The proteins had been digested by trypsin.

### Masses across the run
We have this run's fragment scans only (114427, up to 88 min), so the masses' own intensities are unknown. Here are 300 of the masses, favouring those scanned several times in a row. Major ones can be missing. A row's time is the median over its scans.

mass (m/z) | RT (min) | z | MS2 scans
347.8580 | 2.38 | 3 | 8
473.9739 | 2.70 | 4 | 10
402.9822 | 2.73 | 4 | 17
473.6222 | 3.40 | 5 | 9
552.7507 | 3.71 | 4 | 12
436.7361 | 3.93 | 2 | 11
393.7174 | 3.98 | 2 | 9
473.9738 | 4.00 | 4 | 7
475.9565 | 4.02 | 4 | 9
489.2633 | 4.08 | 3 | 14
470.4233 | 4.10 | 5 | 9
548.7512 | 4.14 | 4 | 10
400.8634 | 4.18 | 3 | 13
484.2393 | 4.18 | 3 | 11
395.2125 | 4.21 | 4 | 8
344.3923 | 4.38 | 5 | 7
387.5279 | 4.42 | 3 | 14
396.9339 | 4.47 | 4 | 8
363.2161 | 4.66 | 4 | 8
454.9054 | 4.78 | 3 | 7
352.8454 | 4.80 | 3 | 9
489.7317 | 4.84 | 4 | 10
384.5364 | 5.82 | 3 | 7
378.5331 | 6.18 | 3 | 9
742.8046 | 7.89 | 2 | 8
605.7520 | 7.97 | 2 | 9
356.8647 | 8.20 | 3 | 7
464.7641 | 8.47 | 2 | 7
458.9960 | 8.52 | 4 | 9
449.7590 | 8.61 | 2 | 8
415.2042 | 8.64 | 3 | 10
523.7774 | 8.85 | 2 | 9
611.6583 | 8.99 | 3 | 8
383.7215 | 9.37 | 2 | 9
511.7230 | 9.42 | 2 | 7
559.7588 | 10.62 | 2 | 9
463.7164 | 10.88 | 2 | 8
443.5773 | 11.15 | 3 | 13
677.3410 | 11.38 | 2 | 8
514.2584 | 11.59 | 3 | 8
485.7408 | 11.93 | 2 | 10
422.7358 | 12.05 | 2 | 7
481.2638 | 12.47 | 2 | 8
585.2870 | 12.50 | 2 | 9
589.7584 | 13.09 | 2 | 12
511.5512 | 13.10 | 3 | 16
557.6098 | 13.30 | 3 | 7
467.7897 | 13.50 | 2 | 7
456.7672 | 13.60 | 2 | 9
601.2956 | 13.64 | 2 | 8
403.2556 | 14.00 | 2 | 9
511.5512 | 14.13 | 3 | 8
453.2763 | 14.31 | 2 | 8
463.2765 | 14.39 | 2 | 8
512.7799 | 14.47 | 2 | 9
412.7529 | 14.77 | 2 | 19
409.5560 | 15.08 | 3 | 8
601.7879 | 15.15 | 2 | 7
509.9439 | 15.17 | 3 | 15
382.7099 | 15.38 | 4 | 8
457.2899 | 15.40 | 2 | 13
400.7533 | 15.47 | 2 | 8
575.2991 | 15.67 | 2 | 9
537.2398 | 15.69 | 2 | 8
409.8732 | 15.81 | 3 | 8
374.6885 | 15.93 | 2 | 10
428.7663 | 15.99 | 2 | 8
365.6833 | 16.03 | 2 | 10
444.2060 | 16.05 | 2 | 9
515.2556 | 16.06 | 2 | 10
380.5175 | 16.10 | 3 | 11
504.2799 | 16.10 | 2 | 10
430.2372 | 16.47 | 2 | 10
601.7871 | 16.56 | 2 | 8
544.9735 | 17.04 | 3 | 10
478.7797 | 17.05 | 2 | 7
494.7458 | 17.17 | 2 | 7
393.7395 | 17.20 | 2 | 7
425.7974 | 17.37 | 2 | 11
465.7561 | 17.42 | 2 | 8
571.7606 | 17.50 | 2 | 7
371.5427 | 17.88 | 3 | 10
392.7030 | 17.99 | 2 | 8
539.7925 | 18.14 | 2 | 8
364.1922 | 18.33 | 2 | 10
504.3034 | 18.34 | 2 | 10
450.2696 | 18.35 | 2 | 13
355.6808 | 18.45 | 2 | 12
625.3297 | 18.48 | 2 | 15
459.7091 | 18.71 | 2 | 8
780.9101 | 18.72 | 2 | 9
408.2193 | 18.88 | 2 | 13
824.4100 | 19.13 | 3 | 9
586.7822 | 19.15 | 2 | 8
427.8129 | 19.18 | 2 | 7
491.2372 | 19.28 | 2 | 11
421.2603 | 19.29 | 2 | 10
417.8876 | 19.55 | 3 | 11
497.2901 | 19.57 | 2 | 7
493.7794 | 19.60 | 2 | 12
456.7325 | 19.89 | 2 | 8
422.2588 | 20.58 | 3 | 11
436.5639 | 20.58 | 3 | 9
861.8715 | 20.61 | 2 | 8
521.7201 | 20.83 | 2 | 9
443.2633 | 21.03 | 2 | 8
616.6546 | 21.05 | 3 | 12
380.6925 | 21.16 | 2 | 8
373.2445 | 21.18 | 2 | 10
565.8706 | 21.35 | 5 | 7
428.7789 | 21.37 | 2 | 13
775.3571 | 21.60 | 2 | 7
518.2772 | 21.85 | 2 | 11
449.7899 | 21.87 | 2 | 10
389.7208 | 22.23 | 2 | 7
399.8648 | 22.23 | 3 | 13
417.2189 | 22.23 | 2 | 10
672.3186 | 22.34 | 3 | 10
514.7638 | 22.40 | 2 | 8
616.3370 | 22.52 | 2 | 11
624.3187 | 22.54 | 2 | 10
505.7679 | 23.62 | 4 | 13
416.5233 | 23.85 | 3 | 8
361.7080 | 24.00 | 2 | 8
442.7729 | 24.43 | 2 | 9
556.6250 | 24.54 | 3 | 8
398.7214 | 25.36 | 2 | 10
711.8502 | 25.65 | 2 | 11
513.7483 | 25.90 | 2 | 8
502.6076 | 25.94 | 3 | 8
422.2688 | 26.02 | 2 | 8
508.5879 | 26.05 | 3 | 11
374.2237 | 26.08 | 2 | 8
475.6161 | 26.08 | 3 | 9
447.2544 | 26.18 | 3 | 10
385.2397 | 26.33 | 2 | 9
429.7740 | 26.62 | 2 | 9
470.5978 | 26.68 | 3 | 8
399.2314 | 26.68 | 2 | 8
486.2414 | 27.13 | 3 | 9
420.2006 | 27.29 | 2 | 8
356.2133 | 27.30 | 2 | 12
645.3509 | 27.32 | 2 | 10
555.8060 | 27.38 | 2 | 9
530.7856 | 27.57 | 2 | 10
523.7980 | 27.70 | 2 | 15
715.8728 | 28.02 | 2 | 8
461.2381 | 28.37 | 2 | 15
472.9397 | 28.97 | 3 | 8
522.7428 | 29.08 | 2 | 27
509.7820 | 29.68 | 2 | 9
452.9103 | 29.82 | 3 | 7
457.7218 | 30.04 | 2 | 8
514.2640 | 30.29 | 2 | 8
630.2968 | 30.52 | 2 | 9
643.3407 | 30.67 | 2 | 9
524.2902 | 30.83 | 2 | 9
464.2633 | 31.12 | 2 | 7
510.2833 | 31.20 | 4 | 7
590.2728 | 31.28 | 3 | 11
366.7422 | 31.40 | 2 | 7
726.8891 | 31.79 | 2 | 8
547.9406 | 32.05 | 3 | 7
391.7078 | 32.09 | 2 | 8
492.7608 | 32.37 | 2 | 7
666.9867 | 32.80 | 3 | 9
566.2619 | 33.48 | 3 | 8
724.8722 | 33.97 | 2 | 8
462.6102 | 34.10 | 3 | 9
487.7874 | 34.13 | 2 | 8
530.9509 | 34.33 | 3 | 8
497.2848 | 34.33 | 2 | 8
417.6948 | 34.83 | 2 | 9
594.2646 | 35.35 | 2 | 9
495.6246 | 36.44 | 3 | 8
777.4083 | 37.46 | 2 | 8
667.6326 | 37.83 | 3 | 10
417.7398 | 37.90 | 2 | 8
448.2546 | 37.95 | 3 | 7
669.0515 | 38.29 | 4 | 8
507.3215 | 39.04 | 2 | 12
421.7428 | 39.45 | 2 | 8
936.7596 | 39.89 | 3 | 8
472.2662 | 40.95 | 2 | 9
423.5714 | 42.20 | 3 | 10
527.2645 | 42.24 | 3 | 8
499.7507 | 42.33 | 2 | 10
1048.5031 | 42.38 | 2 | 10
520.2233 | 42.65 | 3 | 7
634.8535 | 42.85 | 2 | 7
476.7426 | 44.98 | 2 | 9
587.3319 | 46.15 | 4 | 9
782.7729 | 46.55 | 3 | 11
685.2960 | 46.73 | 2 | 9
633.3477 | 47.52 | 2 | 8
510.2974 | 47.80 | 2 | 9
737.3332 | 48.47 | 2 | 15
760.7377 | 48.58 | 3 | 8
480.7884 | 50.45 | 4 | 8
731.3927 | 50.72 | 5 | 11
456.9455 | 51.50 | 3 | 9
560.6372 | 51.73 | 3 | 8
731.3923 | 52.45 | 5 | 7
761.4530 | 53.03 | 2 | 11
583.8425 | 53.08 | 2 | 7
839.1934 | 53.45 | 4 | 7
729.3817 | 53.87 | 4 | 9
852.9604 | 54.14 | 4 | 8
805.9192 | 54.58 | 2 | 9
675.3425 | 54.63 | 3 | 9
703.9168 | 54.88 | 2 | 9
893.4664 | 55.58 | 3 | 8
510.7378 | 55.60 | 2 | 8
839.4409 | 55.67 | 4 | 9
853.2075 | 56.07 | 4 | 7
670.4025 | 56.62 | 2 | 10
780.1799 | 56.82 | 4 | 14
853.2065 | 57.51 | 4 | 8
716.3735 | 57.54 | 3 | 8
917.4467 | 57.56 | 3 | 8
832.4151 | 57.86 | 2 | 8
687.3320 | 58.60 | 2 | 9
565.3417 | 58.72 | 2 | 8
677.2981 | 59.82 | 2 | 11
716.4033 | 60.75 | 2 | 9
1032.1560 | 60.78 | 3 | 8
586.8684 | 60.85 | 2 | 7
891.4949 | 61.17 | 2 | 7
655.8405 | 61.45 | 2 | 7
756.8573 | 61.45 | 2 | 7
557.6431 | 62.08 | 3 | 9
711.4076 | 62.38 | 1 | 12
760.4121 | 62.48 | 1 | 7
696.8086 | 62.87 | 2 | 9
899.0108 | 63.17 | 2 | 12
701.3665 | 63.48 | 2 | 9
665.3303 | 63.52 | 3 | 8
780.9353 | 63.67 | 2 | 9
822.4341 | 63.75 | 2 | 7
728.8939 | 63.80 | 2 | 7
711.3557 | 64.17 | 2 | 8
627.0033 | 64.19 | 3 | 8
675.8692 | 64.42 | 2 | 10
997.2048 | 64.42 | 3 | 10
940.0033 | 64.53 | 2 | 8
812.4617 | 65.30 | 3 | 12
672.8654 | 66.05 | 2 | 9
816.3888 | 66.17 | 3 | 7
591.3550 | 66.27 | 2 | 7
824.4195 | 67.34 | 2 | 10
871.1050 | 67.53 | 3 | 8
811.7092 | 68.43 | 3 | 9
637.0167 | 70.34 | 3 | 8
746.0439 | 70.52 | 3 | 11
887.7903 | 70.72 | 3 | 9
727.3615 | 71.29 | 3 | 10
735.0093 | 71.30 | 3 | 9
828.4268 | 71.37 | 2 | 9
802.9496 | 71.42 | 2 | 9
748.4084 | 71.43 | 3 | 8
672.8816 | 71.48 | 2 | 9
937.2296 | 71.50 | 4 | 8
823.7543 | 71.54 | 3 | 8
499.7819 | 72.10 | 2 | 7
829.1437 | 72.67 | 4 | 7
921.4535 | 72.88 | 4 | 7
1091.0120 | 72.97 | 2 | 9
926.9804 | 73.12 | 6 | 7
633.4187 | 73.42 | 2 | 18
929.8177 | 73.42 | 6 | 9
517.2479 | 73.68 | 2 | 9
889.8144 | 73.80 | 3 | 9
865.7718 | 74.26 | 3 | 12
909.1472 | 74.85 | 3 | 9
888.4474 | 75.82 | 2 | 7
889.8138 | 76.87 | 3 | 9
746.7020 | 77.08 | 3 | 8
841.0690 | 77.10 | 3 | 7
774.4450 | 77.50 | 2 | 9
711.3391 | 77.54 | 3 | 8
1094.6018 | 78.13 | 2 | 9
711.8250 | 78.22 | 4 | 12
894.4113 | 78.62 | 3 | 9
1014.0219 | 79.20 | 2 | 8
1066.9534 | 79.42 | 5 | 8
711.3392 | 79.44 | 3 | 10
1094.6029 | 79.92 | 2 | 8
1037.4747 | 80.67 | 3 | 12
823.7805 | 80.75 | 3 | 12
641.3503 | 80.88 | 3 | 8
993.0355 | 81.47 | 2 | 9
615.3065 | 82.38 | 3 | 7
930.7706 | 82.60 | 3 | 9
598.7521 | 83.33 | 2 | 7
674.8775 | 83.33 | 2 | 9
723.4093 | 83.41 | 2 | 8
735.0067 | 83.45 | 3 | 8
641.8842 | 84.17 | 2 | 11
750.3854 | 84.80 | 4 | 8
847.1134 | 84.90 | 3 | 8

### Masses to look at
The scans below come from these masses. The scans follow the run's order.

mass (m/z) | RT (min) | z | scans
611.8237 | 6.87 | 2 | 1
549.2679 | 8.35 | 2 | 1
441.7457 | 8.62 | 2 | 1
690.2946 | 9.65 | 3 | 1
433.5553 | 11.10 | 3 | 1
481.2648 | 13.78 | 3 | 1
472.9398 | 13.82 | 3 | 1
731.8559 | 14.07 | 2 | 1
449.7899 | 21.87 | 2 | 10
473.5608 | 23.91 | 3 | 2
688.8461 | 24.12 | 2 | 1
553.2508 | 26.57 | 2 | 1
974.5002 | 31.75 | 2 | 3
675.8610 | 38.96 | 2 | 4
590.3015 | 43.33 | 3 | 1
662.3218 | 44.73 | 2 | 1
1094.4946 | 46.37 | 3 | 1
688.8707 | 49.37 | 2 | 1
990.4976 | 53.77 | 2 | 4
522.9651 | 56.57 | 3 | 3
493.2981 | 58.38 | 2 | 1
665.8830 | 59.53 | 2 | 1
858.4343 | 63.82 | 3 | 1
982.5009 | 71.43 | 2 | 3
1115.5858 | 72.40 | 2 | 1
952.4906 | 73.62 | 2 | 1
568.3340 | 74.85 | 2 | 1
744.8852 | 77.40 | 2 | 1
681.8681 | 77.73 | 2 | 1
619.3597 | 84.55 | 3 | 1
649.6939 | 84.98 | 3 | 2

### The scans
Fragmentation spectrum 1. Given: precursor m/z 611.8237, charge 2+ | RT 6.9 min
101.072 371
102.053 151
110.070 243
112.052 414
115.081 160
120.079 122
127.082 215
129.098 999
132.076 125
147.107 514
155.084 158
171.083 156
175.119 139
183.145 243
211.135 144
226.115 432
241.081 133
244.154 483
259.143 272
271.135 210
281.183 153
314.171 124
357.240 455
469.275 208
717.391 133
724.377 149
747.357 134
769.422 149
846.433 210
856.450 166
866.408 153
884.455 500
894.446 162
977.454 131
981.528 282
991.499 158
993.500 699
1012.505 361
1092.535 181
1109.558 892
Interpreted peaks: y10 = 1109.558; y8 = 884.455; imm. Q = 101.072; y9 = 1012.505; y4 = 469.275; y10-NH3 = 1092.535; y7 = 769.422
Match: LPQDSVNPQPK - fairly high; else TKFETEQALR - very low

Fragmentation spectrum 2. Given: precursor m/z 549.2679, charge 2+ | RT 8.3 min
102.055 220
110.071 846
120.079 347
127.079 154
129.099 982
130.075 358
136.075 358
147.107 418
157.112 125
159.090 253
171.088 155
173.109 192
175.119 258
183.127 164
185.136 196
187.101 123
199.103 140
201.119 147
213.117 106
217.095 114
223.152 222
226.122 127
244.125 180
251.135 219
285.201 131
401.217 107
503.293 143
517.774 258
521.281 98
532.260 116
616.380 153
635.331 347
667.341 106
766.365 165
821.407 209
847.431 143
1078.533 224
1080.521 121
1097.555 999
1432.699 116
Interpreted peaks: imm. H = 110.071; y5 = 635.331; y1 = 175.119; imm. E = 102.055; y6 = 766.365; y3 = 401.217
Match: LAM[+15.9949]MPHPER - low

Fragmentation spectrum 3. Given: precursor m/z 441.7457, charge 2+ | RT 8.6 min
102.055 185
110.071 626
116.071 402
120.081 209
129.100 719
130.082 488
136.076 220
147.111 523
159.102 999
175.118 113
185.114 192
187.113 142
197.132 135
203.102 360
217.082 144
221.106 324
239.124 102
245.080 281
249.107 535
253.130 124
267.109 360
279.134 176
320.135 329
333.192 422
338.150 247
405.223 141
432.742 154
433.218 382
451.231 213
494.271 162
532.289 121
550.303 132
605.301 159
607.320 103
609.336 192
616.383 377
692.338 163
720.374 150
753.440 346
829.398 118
Interpreted peaks: imm. H = 110.071; y1 = 147.111; y2 = 333.192; b4-H2O = 433.218; y5 = 616.383; b2 = 267.109; y6 = 753.440; b3-H2O = 320.135; b3 = 338.150; b4 = 451.231; a1 = 102.055; precursor-H2O^2 = 432.742; b5 = 550.303; b5-H2O = 532.289
Match: EHALVWK - high

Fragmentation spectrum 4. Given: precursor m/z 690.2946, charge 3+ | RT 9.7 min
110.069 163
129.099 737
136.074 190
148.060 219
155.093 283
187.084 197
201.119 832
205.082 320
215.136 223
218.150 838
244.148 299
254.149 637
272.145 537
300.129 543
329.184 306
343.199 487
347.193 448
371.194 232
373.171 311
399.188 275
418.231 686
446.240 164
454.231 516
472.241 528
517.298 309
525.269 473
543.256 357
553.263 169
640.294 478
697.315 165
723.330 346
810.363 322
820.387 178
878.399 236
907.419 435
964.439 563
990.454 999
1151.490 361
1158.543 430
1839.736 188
Interpreted peaks: y2 = 218.150; y3 = 347.193; y3-H2O = 329.184; y8-NH3 = 878.399; imm. Y = 136.074; y16 = 1839.736; imm. H = 110.069
Match: NIYGDQDDNHFSADQEAK at M+2 - low

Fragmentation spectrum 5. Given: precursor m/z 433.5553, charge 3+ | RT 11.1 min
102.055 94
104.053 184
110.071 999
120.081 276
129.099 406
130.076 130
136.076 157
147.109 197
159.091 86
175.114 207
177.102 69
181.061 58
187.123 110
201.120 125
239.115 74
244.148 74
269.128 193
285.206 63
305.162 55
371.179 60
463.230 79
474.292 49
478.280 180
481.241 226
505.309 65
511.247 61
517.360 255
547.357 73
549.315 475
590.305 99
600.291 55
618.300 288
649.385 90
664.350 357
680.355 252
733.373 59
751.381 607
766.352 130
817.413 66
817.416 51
Interpreted peaks: imm. H = 110.071; y5 = 549.315; b5 = 618.300; imm. F = 120.081; y6 = 680.355; b4 = 481.241; imm. M = 104.053; y4 = 478.280; a5 = 590.305; imm. E = 102.055; b4-H2O = 463.230; b2 = 239.115; y7 = 817.413; b5-H2O = 600.291; y2-NH3 = 305.162
Match: HTLEHMAGVFR at M+1 - high

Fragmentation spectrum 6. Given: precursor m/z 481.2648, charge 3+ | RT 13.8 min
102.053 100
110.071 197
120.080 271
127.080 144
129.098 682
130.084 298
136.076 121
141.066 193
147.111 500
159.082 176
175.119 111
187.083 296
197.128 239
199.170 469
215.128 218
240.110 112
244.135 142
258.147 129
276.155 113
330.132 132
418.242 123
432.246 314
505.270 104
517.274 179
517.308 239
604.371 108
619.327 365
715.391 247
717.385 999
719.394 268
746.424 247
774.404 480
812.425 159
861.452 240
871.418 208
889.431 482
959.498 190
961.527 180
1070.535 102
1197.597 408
Interpreted peaks: b6 = 717.385; y1 = 147.111; b7 = 774.404; y11-H2O = 1197.597; y1-NH3 = 130.084; imm. F = 120.080; imm. H = 110.071; y9 = 959.498; int IQQF = 517.274; y8 = 812.425
Match: LIQQFSGHSSPLK - fairly high

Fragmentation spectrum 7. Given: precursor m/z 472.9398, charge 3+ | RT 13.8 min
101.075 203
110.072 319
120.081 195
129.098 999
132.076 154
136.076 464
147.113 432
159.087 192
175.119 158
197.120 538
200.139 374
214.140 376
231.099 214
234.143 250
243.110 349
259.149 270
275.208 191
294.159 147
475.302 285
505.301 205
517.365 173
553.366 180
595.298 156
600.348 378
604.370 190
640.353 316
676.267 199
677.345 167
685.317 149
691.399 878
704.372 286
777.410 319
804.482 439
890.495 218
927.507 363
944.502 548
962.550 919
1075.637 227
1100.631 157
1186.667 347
Interpreted peaks: a2 = 200.139; imm. H = 110.072; y6 = 777.410; y5 = 640.353; y7 = 890.495; y1 = 175.119; y9 = 1100.631
Match: NISPLIHHITNR at M+2 - medium

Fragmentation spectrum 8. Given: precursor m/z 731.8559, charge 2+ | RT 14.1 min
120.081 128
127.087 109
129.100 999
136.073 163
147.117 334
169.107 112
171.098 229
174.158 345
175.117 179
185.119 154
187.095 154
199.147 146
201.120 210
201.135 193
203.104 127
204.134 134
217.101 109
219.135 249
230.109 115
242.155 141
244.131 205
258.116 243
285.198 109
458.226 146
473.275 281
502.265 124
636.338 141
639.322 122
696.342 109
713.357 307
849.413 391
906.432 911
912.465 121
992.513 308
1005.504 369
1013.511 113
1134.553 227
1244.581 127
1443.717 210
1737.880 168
Interpreted peaks: y8 = 906.432; y7 = 849.413; y9 = 1005.504; y10 = 1134.553; y1 = 175.117; imm. Y = 136.073; b4 = 458.226; y11-H2O = 1244.581; y4 = 502.265
Match: SIQEVGPSYPTER - fairly high

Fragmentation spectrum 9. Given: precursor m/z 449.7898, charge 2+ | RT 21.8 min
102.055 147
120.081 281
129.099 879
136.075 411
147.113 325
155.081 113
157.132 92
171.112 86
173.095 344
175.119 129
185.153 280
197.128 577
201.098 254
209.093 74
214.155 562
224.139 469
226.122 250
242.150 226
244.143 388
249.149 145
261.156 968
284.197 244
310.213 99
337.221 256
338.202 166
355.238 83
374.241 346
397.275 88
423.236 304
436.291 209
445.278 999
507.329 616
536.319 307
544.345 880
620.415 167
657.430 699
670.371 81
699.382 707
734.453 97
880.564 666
Interpreted peaks: y4 = 445.278; y2 = 261.156; y5 = 544.345; y6 = 657.430; b5-H2O = 507.329; a2 = 214.155; b2-H2O = 224.139; y3 = 374.241; y1 = 147.113; b3-H2O = 337.221; int IVA = 284.197; b2 = 242.150; b4-H2O = 436.291; b6-H2O = 620.415; b7-H2O = 734.453; int VA = 171.112; b3 = 355.238
Match: QLIVAINK - high

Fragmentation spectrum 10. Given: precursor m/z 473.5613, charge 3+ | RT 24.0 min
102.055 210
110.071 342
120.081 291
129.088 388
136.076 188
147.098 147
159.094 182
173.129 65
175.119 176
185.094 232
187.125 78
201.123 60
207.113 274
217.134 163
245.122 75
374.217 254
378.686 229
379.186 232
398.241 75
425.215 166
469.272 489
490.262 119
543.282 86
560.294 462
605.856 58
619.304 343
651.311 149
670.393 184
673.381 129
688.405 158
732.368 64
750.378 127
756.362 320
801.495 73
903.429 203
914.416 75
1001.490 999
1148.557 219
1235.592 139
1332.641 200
Interpreted peaks: y5 = 619.304; imm. H = 110.071; y6 = 756.362; imm. F = 120.081; b2 = 185.094; y6^2 = 378.686; imm. E = 102.055; y7 = 903.429; y1 = 175.119; y4 = 490.262
Match: SPSFPFHEDVTR - high

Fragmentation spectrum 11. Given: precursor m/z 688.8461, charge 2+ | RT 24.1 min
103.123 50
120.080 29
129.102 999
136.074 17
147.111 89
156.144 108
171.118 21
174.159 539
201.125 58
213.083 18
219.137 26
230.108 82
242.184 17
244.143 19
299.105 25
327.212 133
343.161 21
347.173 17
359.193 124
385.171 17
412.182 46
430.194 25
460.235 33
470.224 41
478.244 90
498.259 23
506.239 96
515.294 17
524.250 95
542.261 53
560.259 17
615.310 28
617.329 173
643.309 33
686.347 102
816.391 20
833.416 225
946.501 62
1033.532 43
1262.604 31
Interpreted peaks: y1-H2O = 129.102; y7 = 833.416; y3 = 359.193; y6 = 686.347; y1 = 147.111; y8 = 946.501; a2 = 201.125; b4-H2O = 412.182; y9 = 1033.532; y4-NH3 = 470.224; y11 = 1262.604; imm. F = 120.080; y5 = 615.310; b4 = 430.194; b3 = 343.161; y7-NH3 = 816.391; int FAQ = 347.173
Match: LDNSLFAQQPDK at M+1 - high

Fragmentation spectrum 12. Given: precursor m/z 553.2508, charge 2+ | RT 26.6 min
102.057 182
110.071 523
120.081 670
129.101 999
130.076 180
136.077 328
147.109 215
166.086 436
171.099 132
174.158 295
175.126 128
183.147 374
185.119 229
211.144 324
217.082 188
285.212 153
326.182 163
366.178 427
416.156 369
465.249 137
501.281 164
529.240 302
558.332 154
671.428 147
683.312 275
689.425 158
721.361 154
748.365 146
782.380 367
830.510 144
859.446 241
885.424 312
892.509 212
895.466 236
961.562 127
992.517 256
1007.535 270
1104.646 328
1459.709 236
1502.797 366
Interpreted peaks: imm. F = 120.081; imm. H = 110.071; y1 = 166.086; int DHL = 366.178; b3 = 416.156; imm. Y = 136.077; b4 = 529.240
Match: YDHLPENAF - low

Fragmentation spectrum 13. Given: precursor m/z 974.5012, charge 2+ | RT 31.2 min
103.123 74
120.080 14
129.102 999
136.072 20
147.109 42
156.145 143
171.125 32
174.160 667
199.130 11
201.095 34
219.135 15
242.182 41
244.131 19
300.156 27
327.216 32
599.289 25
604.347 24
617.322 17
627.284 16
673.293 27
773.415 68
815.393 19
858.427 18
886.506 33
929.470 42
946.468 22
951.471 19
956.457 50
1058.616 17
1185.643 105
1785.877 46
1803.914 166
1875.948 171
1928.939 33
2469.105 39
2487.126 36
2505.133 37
Interpreted peaks: none made
Match: no peptide assigned

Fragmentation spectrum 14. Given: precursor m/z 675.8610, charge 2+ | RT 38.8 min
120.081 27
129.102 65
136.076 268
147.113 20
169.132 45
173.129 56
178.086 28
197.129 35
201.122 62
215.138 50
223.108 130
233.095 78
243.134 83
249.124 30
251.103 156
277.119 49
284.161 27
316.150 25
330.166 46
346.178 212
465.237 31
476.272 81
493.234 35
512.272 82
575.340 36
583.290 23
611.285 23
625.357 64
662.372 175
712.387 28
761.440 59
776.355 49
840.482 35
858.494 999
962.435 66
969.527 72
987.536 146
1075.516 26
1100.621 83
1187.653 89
Interpreted peaks: y8 = 858.494; imm. Y = 136.076; b3-H2O = 346.178; y6 = 662.372; b2 = 251.103; y9 = 987.536; a2 = 223.108; y11 = 1187.653; int LE = 243.134; y10 = 1100.621; int PVSVE = 512.272; y4 = 476.272; b2-H2O = 233.095; y9-H2O = 969.527; y1-H2O = 129.102; int PVSVEL = 625.357; int SL = 201.122; y7 = 761.440; int SL-CO = 173.129; int LE-CO = 215.138; int SLE = 330.166; y5 = 575.340; b4 = 493.234; y8-H2O = 840.482; int PV = 197.129; a4 = 465.237; int PVS = 284.161; int SVE = 316.150; y1 = 147.113
Match: YSLEPVSVELSK - high

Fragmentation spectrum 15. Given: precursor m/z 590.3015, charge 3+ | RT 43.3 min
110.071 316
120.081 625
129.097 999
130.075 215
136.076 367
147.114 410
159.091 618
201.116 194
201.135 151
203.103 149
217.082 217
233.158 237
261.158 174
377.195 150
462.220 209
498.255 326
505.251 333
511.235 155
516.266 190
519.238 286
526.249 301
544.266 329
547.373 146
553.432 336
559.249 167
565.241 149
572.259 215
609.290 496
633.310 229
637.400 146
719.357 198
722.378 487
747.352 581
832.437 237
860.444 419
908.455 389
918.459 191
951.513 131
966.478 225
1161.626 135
Interpreted peaks: imm. F = 120.081; imm. W = 159.091; b6 = 747.352; y5 = 609.290; y6 = 722.378; b7 = 860.444; y1 = 147.114; y7 = 908.455; imm. Y = 136.076; b4 = 505.251; b5 = 633.310; y4 = 462.220; a6 = 719.357; int LF = 261.158; b3 = 377.195; y3^2 = 203.103
Match: RGYQQNLWLFGEEK at M+1 - high

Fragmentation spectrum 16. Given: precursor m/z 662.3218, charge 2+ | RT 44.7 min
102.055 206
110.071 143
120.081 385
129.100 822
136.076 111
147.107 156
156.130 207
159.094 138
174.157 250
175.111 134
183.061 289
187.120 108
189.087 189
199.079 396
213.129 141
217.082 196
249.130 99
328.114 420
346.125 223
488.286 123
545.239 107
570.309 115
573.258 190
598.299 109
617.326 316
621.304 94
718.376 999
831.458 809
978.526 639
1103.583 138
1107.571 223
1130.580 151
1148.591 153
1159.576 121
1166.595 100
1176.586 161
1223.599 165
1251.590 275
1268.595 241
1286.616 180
Interpreted peaks: y6 = 718.376; y7 = 831.458; y8 = 978.526; b3-H2O = 328.114; imm. F = 120.081; y5 = 617.326; b3 = 346.125; y9 = 1107.571; imm. E = 102.055; b2 = 217.082; a2 = 189.087; y4 = 488.286
Match: DTEFLTEELAR - high

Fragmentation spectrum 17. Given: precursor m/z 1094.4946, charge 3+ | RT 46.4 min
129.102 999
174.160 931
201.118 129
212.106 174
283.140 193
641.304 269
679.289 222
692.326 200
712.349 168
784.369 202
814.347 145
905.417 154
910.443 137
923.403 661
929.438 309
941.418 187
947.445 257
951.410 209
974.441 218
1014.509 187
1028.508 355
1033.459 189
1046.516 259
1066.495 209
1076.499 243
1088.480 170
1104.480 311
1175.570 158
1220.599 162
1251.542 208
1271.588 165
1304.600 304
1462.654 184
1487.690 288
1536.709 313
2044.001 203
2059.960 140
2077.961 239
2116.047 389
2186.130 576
Interpreted peaks: y15 = 1536.709; b12 = 1104.480; a12 = 1076.499; b7 = 679.289; y9 = 974.441; b11 = 1033.459; b16 = 1462.654; precursor-NH3^3 = 1088.480; y12 = 1271.588
Match: MYQAGGAPEGAAPGGFPGGAPPAPEAEGPTVEEVD at M+1 - low

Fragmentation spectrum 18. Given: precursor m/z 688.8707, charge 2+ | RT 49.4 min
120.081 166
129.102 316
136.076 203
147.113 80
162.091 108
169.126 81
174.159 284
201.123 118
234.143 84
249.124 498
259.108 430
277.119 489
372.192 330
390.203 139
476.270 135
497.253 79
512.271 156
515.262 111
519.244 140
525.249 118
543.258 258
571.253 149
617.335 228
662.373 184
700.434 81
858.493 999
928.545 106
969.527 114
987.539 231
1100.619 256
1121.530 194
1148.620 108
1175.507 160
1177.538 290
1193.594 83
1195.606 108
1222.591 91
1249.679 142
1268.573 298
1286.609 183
Compared with scan 14, this peptide measures about 26.02 Da heavier. Shared peaks include that scan's y1, y4, y6, y8, y9 and y10. Shifted by that mass: that scan's b2 to 277.119, b4 to 519.244.
Interpreted peaks: y8 = 858.493; a2 = 249.124; b2 = 277.119; b2-H2O = 259.108; b3-H2O = 372.192; y1-H2O = 129.102; y10 = 1100.619; y9 = 987.539; imm. Y = 136.076; y6 = 662.373; int PVSVE = 512.271; b4 = 519.244; b3 = 390.203; y4 = 476.270; int SL = 201.123; y9-H2O = 969.527; a1 = 162.091; y2 = 234.143; y1 = 147.113
Match: [+26.0157]-YSLEPVSVELSK - fairly high

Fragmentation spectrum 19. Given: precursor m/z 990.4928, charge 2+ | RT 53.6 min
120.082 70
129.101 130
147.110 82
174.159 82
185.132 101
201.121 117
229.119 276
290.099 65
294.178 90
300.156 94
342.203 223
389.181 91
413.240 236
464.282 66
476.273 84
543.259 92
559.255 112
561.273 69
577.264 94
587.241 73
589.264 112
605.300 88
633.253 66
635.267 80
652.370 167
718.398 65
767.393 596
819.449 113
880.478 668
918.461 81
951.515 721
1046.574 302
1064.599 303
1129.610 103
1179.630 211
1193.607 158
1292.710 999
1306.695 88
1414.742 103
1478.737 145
Interpreted peaks: y10 = 1046.574; y11 = 1193.607; y14 = 1478.737; y1-H2O = 129.101; y7 = 819.449; y11-CH4SO = 1129.610; y14-CH4SO = 1414.742; y12 = 1306.695; y4 = 476.273; y1 = 147.110; y6 = 718.398
Match: VSSDLGDLM[+15.9949]GGLTIESLEK - fairly high

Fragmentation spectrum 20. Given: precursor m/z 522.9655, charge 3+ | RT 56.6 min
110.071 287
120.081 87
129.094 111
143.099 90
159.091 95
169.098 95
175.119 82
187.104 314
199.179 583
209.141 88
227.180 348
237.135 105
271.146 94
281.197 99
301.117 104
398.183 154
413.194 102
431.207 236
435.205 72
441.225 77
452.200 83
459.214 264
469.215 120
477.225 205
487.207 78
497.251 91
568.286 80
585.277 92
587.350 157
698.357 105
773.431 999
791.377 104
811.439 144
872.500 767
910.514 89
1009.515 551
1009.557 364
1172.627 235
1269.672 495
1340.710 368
Interpreted peaks: y6 = 773.431; y7 = 872.500; a2 = 199.179; y10 = 1269.672; y11 = 1340.710; y8 = 1009.557; imm. H = 110.071; y9 = 1172.627; y5 = 587.350; int PYH = 398.183; int HV = 237.135; int AP = 169.098; imm. W = 159.091; int PYHV = 497.251; int HV-CO = 209.141; y1 = 175.119
Match: ILAPYHVWEILGR - high

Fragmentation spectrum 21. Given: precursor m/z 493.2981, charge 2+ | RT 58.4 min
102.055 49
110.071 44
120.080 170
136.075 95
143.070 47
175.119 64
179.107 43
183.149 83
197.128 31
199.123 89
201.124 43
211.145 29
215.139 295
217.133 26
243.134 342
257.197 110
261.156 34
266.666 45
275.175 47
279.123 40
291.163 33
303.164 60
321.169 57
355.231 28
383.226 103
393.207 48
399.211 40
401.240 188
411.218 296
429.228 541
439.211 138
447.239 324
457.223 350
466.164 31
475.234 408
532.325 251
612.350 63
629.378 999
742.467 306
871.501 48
Interpreted peaks: y5 = 629.378; b2 = 243.134; y6 = 742.467; a2 = 215.139; y4 = 532.325; imm. F = 120.080; int LP-CO = 183.149; y1 = 175.119; y5-NH3 = 612.350; imm. E = 102.055; y7 = 871.501; y4^2 = 266.666; int LP = 211.145
Match: LELPPIFR at M+1 - high

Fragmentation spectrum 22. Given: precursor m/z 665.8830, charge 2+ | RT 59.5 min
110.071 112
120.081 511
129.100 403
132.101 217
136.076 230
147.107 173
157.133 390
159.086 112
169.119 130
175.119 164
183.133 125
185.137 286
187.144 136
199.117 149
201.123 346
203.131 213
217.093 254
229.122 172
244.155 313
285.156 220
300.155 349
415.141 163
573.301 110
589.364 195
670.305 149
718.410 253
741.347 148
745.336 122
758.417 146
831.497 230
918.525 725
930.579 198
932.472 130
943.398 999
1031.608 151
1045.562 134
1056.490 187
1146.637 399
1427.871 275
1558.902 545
Interpreted peaks: y8 = 918.525; y10 = 1146.637; a2 = 157.133; b3 = 300.155; y6 = 718.410; y7 = 831.497; y5 = 589.364; y1 = 175.119; y9 = 1031.608
Match: ALDISLELITSR - high

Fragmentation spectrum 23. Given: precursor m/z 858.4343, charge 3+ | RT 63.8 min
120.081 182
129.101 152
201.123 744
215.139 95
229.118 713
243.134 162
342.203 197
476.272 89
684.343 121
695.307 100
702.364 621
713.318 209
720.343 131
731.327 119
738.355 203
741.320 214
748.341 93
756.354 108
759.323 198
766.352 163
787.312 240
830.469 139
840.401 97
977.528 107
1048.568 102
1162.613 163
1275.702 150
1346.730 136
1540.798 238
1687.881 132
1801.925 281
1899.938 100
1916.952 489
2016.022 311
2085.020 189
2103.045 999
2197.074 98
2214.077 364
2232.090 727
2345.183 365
Interpreted peaks: y19 = 2103.045; a2 = 201.123; y20 = 2232.090; b2 = 229.118; y6 = 702.364; y17 = 1916.952; y21 = 2345.183; y20-H2O = 2214.077; y18 = 2016.022; y16 = 1801.925; b3 = 342.203; imm. F = 120.081; y10 = 1162.613; int LE = 243.134; y1-H2O = 129.101; y11 = 1275.702; y7 = 830.469; y12 = 1346.730; y15 = 1687.881; y8 = 977.528; y9 = 1048.568; y17-NH3 = 1899.938; int LE-CO = 215.139; y4 = 476.272
Match: DLLESVDNFGHALNAFKPETVEK - high

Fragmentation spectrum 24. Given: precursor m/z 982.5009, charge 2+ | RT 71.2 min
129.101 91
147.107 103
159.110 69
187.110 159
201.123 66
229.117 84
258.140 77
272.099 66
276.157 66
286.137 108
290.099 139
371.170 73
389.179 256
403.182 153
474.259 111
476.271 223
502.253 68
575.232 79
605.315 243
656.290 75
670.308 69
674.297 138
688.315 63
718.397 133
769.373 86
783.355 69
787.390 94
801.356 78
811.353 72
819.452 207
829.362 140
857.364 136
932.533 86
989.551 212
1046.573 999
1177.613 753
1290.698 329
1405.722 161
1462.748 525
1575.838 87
Compared with scan 19, this peptide measures about 15.98 Da lighter. The peaks in common include that scan's y4, y6, y7 and y10. Moved by the same mass: scan 19's y11 to 1177.613, y12 to 1290.698, y14 to 1462.748.
Interpreted peaks: y10 = 1046.573; y11 = 1177.613; y14 = 1462.748; y12 = 1290.698; y5 = 605.315; y4 = 476.271; y9 = 989.551; y7 = 819.452; y13 = 1405.722; b2 = 187.110; int SSDL = 403.182; int SSD = 290.099; b7 = 674.297; y6 = 718.397; a5 = 474.259; b8 = 787.390; y1-H2O = 129.101; y15 = 1575.838; b8-H2O = 769.373; y8 = 932.533; int DL = 229.117; y2-H2O = 258.140; b7-H2O = 656.290; a2 = 159.110; b5 = 502.253; y2 = 276.157; int SL = 201.123
Match: VSSDLGDLMGGLTIESLEK - high

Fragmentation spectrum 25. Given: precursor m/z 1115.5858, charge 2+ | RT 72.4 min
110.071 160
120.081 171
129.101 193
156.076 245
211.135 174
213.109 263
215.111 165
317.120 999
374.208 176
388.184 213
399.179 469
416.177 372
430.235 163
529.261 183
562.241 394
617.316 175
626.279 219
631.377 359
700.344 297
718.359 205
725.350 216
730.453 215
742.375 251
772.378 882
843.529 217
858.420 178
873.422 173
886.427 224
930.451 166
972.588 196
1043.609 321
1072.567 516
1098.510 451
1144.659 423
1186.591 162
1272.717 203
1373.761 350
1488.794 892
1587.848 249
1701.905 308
Interpreted peaks: y14 = 1488.794; y11 = 1144.659; b4 = 416.177; y6 = 631.377; y13 = 1373.761; y10 = 1043.609; y16 = 1701.905; b7 = 742.375; y15 = 1587.848; b6-NH3 = 626.279; y8 = 843.529; b7-NH3 = 725.350; y7 = 730.453; a4 = 388.184; y12 = 1272.717; y1-H2O = 129.101; b5 = 529.261
Match: SNDVLNVDTQTAELVNSLGLK - high

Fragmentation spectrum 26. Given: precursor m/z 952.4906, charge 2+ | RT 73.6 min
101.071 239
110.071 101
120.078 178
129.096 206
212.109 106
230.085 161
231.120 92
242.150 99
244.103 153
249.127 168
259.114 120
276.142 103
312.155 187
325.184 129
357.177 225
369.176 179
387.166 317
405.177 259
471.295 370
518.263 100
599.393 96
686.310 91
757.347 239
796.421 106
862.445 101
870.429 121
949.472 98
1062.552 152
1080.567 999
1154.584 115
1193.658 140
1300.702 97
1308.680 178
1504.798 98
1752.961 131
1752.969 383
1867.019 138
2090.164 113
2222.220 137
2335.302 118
Interpreted peaks: y10 = 1080.567; y7 = 757.347; int PVD = 312.155; int GPVD = 369.176; y12 = 1308.680; y10-H2O = 1062.552; y11 = 1193.658; int GLGP = 325.184; y8 = 870.429; imm. H = 110.071; y14 = 1504.798; y6 = 686.310
Match: DGGLGPVDIPLIADTNHSL - fairly high

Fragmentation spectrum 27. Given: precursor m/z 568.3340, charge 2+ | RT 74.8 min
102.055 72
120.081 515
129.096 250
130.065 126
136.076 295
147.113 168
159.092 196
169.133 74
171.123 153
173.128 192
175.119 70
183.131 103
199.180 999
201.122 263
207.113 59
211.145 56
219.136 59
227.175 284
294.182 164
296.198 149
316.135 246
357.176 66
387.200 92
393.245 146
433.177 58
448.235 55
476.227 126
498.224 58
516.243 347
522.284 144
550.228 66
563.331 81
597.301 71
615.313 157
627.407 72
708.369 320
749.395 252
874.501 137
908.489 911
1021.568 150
Interpreted peaks: a2 = 199.180; y7 = 908.489; imm. F = 120.081; int SLWE = 516.243; y5 = 708.369; b2 = 227.175; int LS = 201.122; imm. W = 159.092; int LS-CO = 173.128; y1 = 147.113; y2 = 294.182; y8 = 1021.568; b3-H2O = 296.198; y3 = 393.245; y4 = 522.284; int SLW = 387.200; imm. E = 102.055
Match: LLSLWEVFK at M+1 - high

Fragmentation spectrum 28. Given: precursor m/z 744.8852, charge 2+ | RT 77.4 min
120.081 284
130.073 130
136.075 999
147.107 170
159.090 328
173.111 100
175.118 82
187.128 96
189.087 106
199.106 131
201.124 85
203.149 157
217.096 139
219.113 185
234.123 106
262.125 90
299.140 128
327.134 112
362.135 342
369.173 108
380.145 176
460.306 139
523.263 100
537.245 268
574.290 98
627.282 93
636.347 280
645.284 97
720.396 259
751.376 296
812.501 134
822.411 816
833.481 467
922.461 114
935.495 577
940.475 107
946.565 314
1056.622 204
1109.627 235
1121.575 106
Interpreted peaks: imm. Y = 136.075; y7 = 833.481; b3-H2O = 362.135; y8 = 946.565; y6 = 720.396; y9 = 1109.627; b3 = 380.145; a2 = 189.087
Match: DTYYILMESLIK - fairly high

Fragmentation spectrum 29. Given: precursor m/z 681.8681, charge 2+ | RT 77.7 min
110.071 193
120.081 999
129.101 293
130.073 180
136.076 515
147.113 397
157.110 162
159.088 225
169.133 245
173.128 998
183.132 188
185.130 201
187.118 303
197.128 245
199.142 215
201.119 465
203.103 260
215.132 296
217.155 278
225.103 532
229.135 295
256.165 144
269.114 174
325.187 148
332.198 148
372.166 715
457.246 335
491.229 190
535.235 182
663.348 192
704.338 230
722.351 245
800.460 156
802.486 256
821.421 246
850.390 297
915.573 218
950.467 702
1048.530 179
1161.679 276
Interpreted peaks: imm. F = 120.081; b8 = 950.467; imm. Y = 136.076; y2 = 217.155; b7 = 821.421; b6 = 722.351; b6-H2O = 704.338; b3 = 325.187
Match: NPLFSYVEPVVV - fairly high

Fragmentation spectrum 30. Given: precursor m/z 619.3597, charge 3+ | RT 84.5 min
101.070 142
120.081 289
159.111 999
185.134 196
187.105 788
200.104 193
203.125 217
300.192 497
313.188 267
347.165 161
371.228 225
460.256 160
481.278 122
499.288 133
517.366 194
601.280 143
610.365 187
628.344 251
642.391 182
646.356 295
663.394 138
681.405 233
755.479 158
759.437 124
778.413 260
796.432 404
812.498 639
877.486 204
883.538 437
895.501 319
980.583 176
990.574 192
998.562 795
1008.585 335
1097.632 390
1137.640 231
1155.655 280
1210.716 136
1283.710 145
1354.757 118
Interpreted peaks: a2 = 159.111; y10 = 998.562; b2 = 187.105; y8 = 812.498; b3 = 300.192; y9 = 883.538; y11 = 1097.632; b6 = 646.356; imm. F = 120.081; y6-NH3^2 = 313.188; b6-H2O = 628.344; b4 = 371.228; int AQ = 200.104; y6 = 642.391; int LAQF = 460.256; y7 = 755.479; imm. Q = 101.070; y12 = 1210.716; b5 = 499.288; b7 = 759.437; b5-H2O = 481.278
Match: SVLAQFLVDAGIRPVSIA - high

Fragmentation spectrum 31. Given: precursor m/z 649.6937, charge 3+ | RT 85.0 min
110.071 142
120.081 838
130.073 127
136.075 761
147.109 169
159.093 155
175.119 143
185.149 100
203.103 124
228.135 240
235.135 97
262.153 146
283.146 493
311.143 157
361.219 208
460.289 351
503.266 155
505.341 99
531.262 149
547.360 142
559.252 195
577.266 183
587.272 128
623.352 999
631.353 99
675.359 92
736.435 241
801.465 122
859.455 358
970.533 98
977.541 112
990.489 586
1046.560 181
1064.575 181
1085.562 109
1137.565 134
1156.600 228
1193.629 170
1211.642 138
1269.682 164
Interpreted peaks: y5 = 623.352; imm. F = 120.081; imm. Y = 136.075; y4 = 460.289; y6 = 736.435; b2 = 228.135; y10 = 1156.600; y3 = 361.219; b10 = 1064.575; b10-H2O = 1046.560; b11-H2O = 1193.629; y11 = 1269.682; y2 = 262.153; y1 = 175.119; imm. H = 110.071; b11 = 1211.642; b9 = 977.541; y9 = 1085.562; y8 = 970.533
Match: LNLLSHLADSFIYVVSR - high

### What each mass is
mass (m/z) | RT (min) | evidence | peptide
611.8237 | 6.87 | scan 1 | LPQDSVNPQPK
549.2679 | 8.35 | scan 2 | LAM[+15.9949]MPHPER (uncertain)
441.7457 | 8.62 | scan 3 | EHALVWK
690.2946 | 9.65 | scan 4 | NIYGDQDDNHFSADQEAK at M+2 (only a guess)
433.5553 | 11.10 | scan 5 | HTLEHMAGVFR at M+1
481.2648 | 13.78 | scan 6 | LIQQFSGHSSPLK
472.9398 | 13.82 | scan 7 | NISPLIHHITNR at M+2 (uncertain)
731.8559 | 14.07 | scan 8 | SIQEVGPSYPTER
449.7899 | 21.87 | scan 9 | QLIVAINK
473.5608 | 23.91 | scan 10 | SPSFPFHEDVTR
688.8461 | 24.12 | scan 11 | LDNSLFAQQPDK at M+1
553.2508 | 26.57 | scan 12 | YDHLPENAF (uncertain)
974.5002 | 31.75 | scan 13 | unknown
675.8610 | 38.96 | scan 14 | YSLEPVSVELSK
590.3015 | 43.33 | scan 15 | RGYQQNLWLFGEEK at M+1
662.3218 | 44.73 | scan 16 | DTEFLTEELAR
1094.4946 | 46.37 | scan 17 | MYQAGGAPEGAAPGGFPGGAPPAPEAEGPTVEEVD at M+1 (uncertain)
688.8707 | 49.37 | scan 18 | [+26.0157]-YSLEPVSVELSK
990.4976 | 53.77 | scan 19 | VSSDLGDLM[+15.9949]GGLTIESLEK
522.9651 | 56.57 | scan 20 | ILAPYHVWEILGR
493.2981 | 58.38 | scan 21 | LELPPIFR at M+1
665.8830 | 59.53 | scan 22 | ALDISLELITSR
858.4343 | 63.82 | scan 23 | DLLESVDNFGHALNAFKPETVEK
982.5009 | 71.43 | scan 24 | VSSDLGDLMGGLTIESLEK
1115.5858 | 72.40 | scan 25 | SNDVLNVDTQTAELVNSLGLK
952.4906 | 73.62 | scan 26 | DGGLGPVDIPLIADTNHSL
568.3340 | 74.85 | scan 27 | LLSLWEVFK at M+1
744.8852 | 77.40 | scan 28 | DTYYILMESLIK
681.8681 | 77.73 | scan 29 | NPLFSYVEPVVV
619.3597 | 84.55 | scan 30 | SVLAQFLVDAGIRPVSIA
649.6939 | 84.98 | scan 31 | LNLLSHLADSFIYVVSR